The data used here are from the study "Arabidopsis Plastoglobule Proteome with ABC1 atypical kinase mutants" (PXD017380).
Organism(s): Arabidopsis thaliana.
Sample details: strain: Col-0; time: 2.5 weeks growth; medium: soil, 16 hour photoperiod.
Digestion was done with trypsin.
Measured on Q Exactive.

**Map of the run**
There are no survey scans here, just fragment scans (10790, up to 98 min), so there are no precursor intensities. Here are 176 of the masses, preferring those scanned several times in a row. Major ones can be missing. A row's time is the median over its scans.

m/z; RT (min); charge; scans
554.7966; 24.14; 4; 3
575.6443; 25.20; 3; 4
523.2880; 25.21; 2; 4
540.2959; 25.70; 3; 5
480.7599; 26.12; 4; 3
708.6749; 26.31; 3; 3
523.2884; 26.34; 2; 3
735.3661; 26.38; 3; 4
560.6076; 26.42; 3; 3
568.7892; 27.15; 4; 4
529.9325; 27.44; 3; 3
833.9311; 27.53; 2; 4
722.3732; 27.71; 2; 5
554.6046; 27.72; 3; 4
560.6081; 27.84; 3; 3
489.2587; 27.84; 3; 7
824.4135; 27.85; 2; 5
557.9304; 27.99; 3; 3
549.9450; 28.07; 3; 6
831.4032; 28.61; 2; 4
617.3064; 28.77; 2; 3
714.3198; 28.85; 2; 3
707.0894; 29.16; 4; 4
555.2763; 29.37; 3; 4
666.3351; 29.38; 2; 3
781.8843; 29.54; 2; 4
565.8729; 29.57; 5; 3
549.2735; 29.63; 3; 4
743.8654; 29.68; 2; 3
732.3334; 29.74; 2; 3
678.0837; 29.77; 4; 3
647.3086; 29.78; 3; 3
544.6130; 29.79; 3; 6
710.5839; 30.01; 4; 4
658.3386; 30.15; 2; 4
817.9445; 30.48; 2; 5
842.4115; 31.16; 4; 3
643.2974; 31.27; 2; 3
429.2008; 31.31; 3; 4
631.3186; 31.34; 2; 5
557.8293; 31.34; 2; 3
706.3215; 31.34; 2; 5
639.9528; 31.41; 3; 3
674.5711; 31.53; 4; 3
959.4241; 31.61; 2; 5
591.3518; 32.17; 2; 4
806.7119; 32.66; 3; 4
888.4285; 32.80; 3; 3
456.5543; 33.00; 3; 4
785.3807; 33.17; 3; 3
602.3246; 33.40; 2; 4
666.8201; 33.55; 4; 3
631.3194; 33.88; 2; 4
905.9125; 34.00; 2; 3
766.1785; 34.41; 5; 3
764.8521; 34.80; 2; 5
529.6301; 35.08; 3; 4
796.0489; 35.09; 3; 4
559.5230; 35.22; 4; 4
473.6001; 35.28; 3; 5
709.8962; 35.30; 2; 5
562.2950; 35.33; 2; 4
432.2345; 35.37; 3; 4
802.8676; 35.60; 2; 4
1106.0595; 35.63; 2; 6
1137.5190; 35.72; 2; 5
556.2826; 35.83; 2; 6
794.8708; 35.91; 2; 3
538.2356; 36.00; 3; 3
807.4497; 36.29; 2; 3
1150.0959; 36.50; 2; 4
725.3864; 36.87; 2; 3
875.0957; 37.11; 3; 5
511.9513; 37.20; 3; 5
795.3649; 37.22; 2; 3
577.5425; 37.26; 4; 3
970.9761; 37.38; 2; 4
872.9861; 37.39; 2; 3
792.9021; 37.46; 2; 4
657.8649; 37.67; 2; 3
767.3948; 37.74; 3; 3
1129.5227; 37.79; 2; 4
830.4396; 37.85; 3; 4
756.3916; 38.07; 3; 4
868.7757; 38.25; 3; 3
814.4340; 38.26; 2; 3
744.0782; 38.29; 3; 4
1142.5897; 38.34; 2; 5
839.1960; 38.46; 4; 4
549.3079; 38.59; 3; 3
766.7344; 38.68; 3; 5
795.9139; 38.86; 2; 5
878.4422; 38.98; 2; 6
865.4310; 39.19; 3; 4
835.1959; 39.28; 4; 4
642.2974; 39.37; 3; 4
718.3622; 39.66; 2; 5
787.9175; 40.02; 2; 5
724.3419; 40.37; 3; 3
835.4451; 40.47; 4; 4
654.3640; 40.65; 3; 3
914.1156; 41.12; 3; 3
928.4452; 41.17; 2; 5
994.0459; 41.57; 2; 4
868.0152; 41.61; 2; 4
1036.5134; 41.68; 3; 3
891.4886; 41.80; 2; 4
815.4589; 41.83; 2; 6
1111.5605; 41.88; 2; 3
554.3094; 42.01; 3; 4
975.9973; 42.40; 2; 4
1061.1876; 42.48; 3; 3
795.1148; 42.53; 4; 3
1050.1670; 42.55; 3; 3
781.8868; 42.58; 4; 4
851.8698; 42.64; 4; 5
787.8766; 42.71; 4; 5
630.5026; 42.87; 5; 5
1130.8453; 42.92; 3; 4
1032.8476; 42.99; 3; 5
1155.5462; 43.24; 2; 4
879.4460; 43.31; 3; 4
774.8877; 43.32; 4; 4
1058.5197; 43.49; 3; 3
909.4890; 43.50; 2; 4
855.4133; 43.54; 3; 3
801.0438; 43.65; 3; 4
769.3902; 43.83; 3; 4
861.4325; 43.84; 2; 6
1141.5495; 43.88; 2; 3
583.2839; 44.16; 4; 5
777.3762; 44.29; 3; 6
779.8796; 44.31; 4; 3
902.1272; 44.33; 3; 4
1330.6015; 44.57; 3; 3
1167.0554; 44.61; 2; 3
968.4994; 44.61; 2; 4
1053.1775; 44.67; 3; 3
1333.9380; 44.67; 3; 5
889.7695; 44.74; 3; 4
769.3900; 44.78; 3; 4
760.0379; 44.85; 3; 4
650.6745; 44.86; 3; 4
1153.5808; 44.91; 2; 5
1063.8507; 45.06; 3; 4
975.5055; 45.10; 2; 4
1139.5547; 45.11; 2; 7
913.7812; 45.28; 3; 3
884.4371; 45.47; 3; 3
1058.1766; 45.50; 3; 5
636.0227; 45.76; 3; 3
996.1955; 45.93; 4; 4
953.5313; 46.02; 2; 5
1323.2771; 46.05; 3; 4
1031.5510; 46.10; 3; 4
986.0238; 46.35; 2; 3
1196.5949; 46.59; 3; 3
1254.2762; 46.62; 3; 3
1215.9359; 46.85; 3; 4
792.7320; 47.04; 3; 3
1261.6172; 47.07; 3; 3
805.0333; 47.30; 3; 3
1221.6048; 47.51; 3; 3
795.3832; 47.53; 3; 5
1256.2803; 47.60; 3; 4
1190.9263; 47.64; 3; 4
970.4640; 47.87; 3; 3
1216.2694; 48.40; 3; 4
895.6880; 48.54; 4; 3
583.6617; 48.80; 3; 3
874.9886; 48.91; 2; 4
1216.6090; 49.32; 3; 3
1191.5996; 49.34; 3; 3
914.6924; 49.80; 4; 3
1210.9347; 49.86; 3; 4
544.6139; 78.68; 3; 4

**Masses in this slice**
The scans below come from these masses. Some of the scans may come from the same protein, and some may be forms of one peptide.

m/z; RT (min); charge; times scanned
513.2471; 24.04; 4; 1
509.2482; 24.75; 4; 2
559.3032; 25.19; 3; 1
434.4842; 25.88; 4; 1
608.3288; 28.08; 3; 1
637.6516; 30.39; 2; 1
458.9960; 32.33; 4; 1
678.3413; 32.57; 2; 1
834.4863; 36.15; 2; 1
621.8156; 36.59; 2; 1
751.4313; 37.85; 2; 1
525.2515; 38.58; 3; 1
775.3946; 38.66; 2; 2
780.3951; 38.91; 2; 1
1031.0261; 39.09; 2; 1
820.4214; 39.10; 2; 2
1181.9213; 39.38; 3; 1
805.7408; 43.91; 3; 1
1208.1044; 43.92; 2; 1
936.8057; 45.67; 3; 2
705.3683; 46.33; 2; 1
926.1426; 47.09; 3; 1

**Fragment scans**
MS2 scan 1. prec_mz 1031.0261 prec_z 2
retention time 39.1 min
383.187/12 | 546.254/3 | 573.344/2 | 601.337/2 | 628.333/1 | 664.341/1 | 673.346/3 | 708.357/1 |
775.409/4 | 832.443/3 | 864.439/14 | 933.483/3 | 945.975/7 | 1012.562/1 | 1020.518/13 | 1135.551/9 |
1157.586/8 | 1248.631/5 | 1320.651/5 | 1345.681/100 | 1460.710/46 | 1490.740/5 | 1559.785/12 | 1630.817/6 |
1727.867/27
Assignment: GIYPAVDPLDSTSTMLQPR, 99%
Protein: ATP synthase subunit beta, chloroplastic (atpB, P19366)
Interpreted peaks: {"y12": 1345.681, "y13": 1460.710, "y16": 1727.867, "y16^2+": 864.439, "y9": 1020.518, "y14": 1559.785, "y10": 1135.551, "y17^2+": 945.975, "y15": 1630.817, "y11": 1248.631, "y12^2+": 673.346, "y7": 832.443, "y8": 933.483, "b6": 601.337, "a6": 573.344, "y12-H2O^2+": 664.341}

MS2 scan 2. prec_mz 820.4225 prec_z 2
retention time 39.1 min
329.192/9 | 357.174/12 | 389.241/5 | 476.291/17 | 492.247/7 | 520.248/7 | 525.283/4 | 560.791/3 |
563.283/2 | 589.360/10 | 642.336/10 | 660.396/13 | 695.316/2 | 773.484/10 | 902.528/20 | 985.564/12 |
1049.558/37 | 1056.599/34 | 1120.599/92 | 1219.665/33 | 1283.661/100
Assignment: GDALYAM(+15.99)ELALSLEK, 99%
Protein: Ferritin-1, chloroplastic (FER1, Q39101) (or a close relative)
Interpreted peaks: {"y11": 1283.661, "y10": 1120.599, "y9": 1049.558, "y10-CH4SO": 1056.599, "y11-CH4SO": 1219.665, "y8": 902.528, "y6": 660.396, "b4": 357.174, "y9-CH4SO": 985.564, "y7": 773.484, "y5": 589.360, "y11^2+": 642.336, "a5": 492.247, "b5": 520.248, "y3": 389.241, "y9^2+": 525.283}

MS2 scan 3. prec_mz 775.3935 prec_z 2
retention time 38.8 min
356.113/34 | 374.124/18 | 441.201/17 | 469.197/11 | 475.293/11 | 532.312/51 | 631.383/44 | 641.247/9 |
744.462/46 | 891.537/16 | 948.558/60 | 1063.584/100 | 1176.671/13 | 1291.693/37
Assignment: EEDIDGFLVGGASLK, 99%
Protein: Triosephosphate isomerase, chloroplastic (TIM, Q9SKP6)
Interpreted peaks: {"y11": 1063.584, "y10": 948.558, "y6": 532.312, "y8": 744.462, "y7": 631.383, "y13": 1291.693, "b3-H2O": 356.113, "b3": 374.124, "y9": 891.537, "y12": 1176.671, "b4-H2O": 469.197, "y5": 475.293, "b6-H2O": 641.247}

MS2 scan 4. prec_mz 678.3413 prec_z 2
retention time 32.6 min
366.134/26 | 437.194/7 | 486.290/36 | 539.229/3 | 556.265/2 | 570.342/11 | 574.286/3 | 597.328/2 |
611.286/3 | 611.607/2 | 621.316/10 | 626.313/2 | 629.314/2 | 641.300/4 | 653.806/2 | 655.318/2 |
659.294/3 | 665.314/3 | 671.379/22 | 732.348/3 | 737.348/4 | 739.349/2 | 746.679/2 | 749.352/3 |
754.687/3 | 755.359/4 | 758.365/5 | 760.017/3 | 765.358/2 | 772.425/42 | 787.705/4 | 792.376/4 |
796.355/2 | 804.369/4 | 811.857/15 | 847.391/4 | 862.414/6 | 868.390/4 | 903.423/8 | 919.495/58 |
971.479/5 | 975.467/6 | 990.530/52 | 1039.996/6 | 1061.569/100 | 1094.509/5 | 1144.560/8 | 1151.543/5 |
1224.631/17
Assignment: MYAAFTGQPLEK, 99%
Protein: ATP-dependent Clp protease proteolytic subunit 6, chloroplastic (CLPP6, Q9SAA2)
Interpreted peaks: {"y10": 1061.569, "y8": 919.495, "y9": 990.530, "y7": 772.425, "y4": 486.290, "y6": 671.379, "y11": 1224.631, "y5-NH3": 597.328}

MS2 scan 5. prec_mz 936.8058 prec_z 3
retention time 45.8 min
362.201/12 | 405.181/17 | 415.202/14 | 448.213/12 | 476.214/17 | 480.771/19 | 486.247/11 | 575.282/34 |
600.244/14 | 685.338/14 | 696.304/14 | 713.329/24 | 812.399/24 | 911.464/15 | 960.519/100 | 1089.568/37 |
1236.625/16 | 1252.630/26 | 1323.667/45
Assignment: AFADAVPSWDNIVVAYEPVW(+31.99)AIGTGK, 35% or none of these, 65%
Protein: Triosephosphate isomerase, chloroplastic (TIM, Q9SKP6), if the peptide is right
Interpreted peaks: {"y9": 960.519, "y12": 1323.667, "y10": 1089.568, "b6": 575.282, "y11": 1252.630, "int(PSWDNI)": 713.329, "y9^2+": 480.771, "b5": 476.214, "b4": 405.181, "int(PSWDN)": 600.244, "int(PVW(+31.99))": 415.202, "y4": 362.201}

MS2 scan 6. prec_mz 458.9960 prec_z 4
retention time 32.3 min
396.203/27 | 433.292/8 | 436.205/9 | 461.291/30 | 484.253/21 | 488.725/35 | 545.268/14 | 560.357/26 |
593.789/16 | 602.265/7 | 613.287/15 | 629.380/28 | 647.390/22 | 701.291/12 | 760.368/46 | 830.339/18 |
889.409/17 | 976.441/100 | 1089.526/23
Assignment: LHPIVSPISEFEHAEK, 99%
Protein: Ferritin-1, chloroplastic (FER1, Q39101)
Interpreted peaks: {"y8": 976.441, "y6": 760.368, "y8^2+": 488.725, "b4": 461.291, "b6-H2O": 629.380, "y10^3+": 396.203, "b5": 560.357, "y9": 1089.526, "b6": 647.390, "y4": 484.253, "y7": 889.409, "y10^2+": 593.789, "y9^2+": 545.268, "y7-H2O^2+": 436.205, "a4": 433.292}

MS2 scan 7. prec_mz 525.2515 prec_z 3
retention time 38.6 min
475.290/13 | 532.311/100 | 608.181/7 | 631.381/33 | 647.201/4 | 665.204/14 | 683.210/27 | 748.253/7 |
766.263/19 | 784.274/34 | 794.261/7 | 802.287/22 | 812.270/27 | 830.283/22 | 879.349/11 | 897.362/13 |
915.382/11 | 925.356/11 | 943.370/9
Assignment: EEDIDGFLVGGASLK with an aluminium ion in place of three protons (+23.958 Da); the site is not settled, 40% or none of these, 60%
Protein: Triosephosphate isomerase, chloroplastic (TIM, Q9SKP6), if the peptide is right
Interpreted peaks: {"y6": 532.311, "y7": 631.381, "b6": 683.210, "b7-H2O": 812.270, "a7": 802.287, "b7": 830.283, "b6-H2O": 665.204, "y5": 475.290, "b8-H2O": 925.356, "b8": 943.370, "b5-H2O": 608.181}

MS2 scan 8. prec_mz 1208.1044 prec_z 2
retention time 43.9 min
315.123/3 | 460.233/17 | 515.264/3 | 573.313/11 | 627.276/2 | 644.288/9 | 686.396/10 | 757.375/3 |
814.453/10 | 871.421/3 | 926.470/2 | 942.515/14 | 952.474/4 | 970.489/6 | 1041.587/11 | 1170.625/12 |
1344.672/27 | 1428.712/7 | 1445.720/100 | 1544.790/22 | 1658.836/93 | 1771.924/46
Assignment: DTLGQEINVTC[+71.0371]EVQQLLGNNR, 90%
Protein: ATP synthase subunit beta, chloroplastic (atpB, P19366)
Interpreted peaks: {"y12": 1445.720, "y14": 1658.836, "y15": 1771.924, "y11": 1344.672, "y13": 1544.790, "y4": 460.233, "y8": 942.515, "y10": 1170.625, "y5": 573.313, "y9": 1041.587, "y7": 814.453, "y6": 686.396, "b6": 644.288, "b9": 970.489, "b9-H2O": 952.474, "b8": 871.421, "b7": 757.375}

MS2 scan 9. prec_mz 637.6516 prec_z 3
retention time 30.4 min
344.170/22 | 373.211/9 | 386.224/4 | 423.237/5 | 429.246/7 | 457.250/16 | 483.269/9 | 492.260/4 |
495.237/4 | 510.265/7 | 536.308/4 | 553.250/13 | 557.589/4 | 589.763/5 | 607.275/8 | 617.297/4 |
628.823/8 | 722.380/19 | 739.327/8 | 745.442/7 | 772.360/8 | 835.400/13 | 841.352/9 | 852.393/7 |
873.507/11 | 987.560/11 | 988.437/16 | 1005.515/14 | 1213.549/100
Assignment: LQPM(+15.99)VLPQSEFDHPEK, 90%
Protein: Ferritin-3, chloroplastic (FER3, Q9LYN2)
Interpreted peaks: {"y10": 1213.549, "int(PM(+15.99)VL)": 457.250, "y8": 988.437, "y14^2+": 835.400, "y3": 373.211, "y10^2+": 607.275, "y6": 772.360, "y4": 510.265, "y4-H2O": 492.260}

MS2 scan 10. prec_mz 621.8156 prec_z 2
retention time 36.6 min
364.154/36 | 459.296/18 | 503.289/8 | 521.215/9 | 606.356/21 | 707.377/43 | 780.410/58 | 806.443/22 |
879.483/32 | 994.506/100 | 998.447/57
Assignment: TFDVC[+71.0371]FAQLK, 90%
Protein: Triosephosphate isomerase, chloroplastic (TIM, Q9SKP6)
Interpreted peaks: {"y8": 994.506, "y6": 780.410, "b3": 364.154, "y7": 879.483, "y5": 606.356, "y4": 459.296}

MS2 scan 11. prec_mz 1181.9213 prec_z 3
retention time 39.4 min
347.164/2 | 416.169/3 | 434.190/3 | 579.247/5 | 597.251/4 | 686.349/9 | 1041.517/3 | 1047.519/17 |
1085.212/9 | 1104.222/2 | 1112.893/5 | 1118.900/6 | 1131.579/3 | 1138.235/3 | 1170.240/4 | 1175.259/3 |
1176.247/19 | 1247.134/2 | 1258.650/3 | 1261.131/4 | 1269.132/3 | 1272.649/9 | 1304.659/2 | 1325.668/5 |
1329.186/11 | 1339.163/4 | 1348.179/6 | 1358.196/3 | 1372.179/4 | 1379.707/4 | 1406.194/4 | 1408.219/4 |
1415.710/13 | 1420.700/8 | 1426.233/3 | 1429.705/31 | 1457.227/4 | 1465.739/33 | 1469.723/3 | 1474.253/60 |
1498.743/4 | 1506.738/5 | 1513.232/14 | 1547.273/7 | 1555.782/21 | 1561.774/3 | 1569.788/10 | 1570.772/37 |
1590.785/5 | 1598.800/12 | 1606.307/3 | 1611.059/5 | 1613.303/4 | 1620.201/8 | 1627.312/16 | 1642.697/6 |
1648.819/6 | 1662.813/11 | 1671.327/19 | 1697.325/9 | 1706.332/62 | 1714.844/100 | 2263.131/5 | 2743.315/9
Assignment: none found

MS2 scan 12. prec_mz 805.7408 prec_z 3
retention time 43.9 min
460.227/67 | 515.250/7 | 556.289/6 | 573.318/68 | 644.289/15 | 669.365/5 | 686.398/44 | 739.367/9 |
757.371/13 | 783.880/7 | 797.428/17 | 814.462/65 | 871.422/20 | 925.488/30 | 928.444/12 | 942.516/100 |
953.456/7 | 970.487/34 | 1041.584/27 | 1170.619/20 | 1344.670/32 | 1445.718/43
Same neutral mass as scan 8, in a different charge state and at about the same time. The peaks in common include that scan's y5, y6, y7, y8, y9, y10, y11 and y12.
Assignment: DTLGQEINVTC[+71.0371]EVQQLLGNNR, 90%
Protein: ATP synthase subunit beta, chloroplastic (atpB, P19366)
Interpreted peaks: {"y8": 942.516, "y5": 573.318, "y4": 460.227, "y7": 814.462, "y6": 686.398, "y12": 1445.718, "b9": 970.487, "y11": 1344.670, "y8-NH3": 925.488, "y9": 1041.584, "y10": 1170.619, "b8": 871.422, "y7-NH3": 797.428, "b6": 644.289, "b7": 757.371, "b7-H2O": 739.367, "b9-NH3": 953.456, "b5": 515.250, "y5-NH3": 556.289, "y6-NH3": 669.365}

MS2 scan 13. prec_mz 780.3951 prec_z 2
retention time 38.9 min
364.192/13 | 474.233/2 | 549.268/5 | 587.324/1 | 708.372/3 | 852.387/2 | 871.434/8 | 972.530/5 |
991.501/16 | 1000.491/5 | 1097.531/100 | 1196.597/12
Assignment: SYIVPEYSFLDAR, 90%
Protein: Phosphoglycerate mutase family protein (At5g62840, A0A178UQ29)
Interpreted peaks: {"y9": 1097.531, "b3": 364.192, "y10": 1196.597, "y7": 871.434, "y9^2+": 549.268, "y8": 1000.491, "y6": 708.372}

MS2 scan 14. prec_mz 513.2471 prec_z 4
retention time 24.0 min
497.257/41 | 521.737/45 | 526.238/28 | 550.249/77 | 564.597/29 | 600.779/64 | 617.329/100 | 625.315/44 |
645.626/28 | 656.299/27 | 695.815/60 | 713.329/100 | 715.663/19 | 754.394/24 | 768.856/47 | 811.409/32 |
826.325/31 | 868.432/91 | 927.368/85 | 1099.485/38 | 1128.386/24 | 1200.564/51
Assignment: VM[+15.9949]IHQPQTGC[+71.0371]GGHVEDVR, 90%
Protein: ATP-dependent Clp protease proteolytic subunit 6, chloroplastic (CLPP6, Q9SAA2)
Interpreted peaks: {"y13^2+": 713.329, "y5": 617.329, "y8": 868.432, "y10^2+": 550.249, "y11^2+": 600.779, "y11": 1200.564, "y14-NH3^2+": 768.856, "y9^2+": 521.737, "b5": 625.315, "b4": 497.257, "y10": 1099.485, "y7": 811.409, "y12-NH3^2+": 656.299, "y6": 754.394}

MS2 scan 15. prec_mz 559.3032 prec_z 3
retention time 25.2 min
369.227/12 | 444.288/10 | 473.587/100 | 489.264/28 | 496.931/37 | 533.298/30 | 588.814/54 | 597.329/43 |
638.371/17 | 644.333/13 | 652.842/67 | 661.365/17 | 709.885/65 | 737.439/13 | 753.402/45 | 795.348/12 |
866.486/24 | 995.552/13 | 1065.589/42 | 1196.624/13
Assignment: VASPQQAQEVHVAVRG, 99%
Protein: Triosephosphate isomerase, chloroplastic (TIM, Q9SKP6)
Interpreted peaks: {"y12-NH3^2+": 652.842, "y13^2+": 709.885, "y11-NH3^2+": 588.814, "y14^2+": 753.402, "y11^2+": 597.329, "y10": 1065.589, "y10^2+": 533.298, "y9-NH3^2+": 489.264, "y8": 866.486, "y12^2+": 661.365, "y6": 638.371, "y7^2+": 369.227}

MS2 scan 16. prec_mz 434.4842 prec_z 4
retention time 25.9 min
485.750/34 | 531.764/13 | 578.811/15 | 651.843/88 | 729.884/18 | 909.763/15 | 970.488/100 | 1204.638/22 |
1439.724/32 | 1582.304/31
Assignment: YIGVFGKPENEKPEK, 60% or none of these, 40%
Protein: SOUL heme-binding family protein (SOUL-1, F4IRX7), if the peptide is right
Interpreted peaks: {"y8": 970.488, "y11^2+": 651.843, "y8^2+": 485.750, "y13^2+": 729.884}

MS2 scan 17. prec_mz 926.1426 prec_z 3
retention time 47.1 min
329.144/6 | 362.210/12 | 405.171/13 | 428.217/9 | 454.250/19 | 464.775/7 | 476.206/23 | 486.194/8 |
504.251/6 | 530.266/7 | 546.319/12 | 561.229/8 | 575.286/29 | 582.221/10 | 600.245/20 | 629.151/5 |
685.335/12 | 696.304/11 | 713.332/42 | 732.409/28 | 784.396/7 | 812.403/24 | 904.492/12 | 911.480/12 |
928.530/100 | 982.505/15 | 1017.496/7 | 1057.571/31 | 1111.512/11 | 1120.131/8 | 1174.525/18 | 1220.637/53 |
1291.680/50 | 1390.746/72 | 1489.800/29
Assignment: AFADAVPSWDNIVVAYEPVWAIGTGK, 99%
Protein: Triosephosphate isomerase, chloroplastic (TIM, Q9SKP6)
Interpreted peaks: {"y9": 928.530, "y13": 1390.746, "y11": 1220.637, "y12": 1291.680, "int(PSWDNI)": 713.332, "y10": 1057.571, "y14": 1489.800, "b6": 575.286, "y7": 732.409, "int(PSWDN)": 600.245, "int(PVWA)": 454.250, "b11": 1174.525, "b4": 405.171, "y6": 546.319, "y4": 362.210, "y9^2+": 464.775}

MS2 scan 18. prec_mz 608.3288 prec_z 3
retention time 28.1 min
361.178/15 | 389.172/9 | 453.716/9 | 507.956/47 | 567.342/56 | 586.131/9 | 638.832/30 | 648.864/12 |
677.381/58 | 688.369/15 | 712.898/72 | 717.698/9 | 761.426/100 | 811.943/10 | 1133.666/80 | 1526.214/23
Assignment: AETPAGYPC[+71.0371]IRPIHVK, 90%
Protein: Germin-like protein subfamily 3 member 1 (GLP1, P94040)
Interpreted peaks: {"y13^2+": 761.426, "y9": 1133.666, "y12^2+": 712.898, "y11^2+": 677.381, "y9^2+": 567.342, "y13^3+": 507.956, "y10^2+": 648.864, "y14^2+": 811.943}

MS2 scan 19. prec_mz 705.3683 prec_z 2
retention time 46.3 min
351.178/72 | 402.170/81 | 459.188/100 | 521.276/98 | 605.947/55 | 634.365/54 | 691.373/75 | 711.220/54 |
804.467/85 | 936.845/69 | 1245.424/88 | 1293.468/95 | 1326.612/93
Assignment: (+42.01)-MEVGFLGLGIM(+15.99)GK, 99%
Protein: Glyoxylate/succinic semialdehyde reductase 1 (GLYR1, Q9LSV0)
Interpreted peaks: {"b4": 459.188, "y5": 521.276, "y8": 804.467, "b3": 402.170, "y7": 691.373, "y6": 634.365}

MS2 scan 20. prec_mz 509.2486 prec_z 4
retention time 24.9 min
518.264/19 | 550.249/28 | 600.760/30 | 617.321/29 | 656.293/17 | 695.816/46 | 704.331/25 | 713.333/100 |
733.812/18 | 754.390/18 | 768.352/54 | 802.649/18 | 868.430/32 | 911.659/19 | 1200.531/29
Against scan 14, the neutral mass is about 15.99 Da lighter. The peaks in common include that scan's y5, y6, y8, y10^2+ and y13^2+.
Assignment: VMIHQPQTGC[+71.0371]GGHVEDVR, 90%
Protein: ATP-dependent Clp protease proteolytic subunit 6, chloroplastic (CLPP6, Q9SAA2)
Interpreted peaks: {"y13^2+": 713.333, "y14-H2O^2+": 768.352, "y8": 868.430, "y11": 1200.531, "y5": 617.321, "y10^2+": 550.249, "y13-H2O^2+": 704.331, "y4": 518.264, "y6": 754.390, "y12-NH3^2+": 656.293}

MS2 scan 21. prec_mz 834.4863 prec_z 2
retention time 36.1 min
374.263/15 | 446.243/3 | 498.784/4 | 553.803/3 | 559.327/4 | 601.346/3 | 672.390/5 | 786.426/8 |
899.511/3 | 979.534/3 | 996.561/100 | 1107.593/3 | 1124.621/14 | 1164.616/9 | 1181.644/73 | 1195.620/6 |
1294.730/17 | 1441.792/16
Assignment: IIFIGQPINAQVAQR, 99%
Protein: ATP-dependent Clp protease proteolytic subunit 6, chloroplastic (CLPP6, Q9SAA2)
Interpreted peaks: {"y9": 996.561, "y11": 1181.644, "y13": 1441.792, "y10": 1124.621, "y11-NH3": 1164.616, "y7": 786.426, "y6": 672.390, "y9^2+": 498.784, "int(FIGQ)": 446.243, "y8": 899.511, "y10-NH3": 1107.593, "y9-NH3": 979.534, "y5": 601.346}

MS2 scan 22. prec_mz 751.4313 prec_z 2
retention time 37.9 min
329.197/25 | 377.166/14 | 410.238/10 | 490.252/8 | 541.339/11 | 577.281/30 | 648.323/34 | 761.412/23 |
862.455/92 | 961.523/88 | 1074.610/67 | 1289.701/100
Assignment: VISQLVTLASIDDK, 99%
Protein: ATP-dependent Clp protease proteolytic subunit 6, chloroplastic (CLPP6, Q9SAA2)
Interpreted peaks: {"y12": 1289.701, "y8": 862.455, "y9": 961.523, "y10": 1074.610, "y6": 648.323, "y5": 577.281, "y7": 761.412, "y3": 377.166, "b5": 541.339, "b4-H2O": 410.238, "y4": 490.252}

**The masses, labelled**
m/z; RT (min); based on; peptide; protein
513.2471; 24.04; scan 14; VM[+15.9949]IHQPQTGC[+71.0371]GGHVEDVR; CLPP6
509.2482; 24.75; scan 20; VMIHQPQTGC[+71.0371]GGHVEDVR; CLPP6
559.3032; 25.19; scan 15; VASPQQAQEVHVAVRG; TIM
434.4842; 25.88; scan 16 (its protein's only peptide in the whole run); YIGVFGKPENEKPEK (uncertain); SOUL-1, if the peptide is right (rests on one peptide)
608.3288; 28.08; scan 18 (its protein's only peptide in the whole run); AETPAGYPC[+71.0371]IRPIHVK; GLP1 (rests on one peptide)
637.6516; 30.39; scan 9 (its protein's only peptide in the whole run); LQPM(+15.99)VLPQSEFDHPEK; FER3 (rests on one peptide)
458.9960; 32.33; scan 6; LHPIVSPISEFEHAEK; FER1
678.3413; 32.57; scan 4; MYAAFTGQPLEK; CLPP6
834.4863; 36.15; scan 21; IIFIGQPINAQVAQR; CLPP6
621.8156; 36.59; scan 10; TFDVC[+71.0371]FAQLK; TIM
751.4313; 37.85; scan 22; VISQLVTLASIDDK; CLPP6
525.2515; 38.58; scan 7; EEDIDGFLVGGASLK and an aluminium ion in place of three protons (+23.958 Da), position not fixed by the fragments (only a guess); TIM, if the peptide is right
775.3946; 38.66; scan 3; EEDIDGFLVGGASLK; TIM
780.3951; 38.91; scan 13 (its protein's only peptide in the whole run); SYIVPEYSFLDAR; Phosphoglycerate mutase family protein (A0A178UQ29) (rests on one peptide)
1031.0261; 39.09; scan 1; GIYPAVDPLDSTSTMLQPR; atpB
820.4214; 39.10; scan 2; GDALYAM(+15.99)ELALSLEK; FER1 (or a close relative)
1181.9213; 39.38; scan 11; unknown; -
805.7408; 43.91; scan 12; DTLGQEINVTC[+71.0371]EVQQLLGNNR; atpB
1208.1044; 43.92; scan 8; DTLGQEINVTC[+71.0371]EVQQLLGNNR; atpB
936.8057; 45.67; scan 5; AFADAVPSWDNIVVAYEPVW(+31.99)AIGTGK (only a guess); TIM, if the peptide is right
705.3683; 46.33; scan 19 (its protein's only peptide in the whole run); (+42.01)-MEVGFLGLGIM(+15.99)GK; GLYR1 (rests on one peptide)
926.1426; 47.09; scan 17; AFADAVPSWDNIVVAYEPVWAIGTGK; TIM

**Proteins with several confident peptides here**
- Scans 1, 8 and 12: 2 peptides of ATP synthase subunit beta, chloroplastic (atpB, P19366). These scans cover residues 53-73 and 360-378 of its 498 residues.
- Scans 2 and 6: 2 peptides of Ferritin-1, chloroplastic (FER1, Q39101). These scans cover residues 160-190 of its 255 residues. 1 of the peptides could also come from a close relative.
- Scans 3, 10, 15 and 17: 4 peptides of Triosephosphate isomerase, chloroplastic (TIM, Q9SKP6). These scans cover residues 199-250 and 283-297 of its 315 residues. Scans 5 and 7 may belong here too.
- Scans 4, 14, 20, 21 and 22: 4 peptides of ATP-dependent Clp protease proteolytic subunit 6, chloroplastic (CLPP6, Q9SAA2). These scans cover residues 106-134, 197-214 and 230-241 of its 271 residues.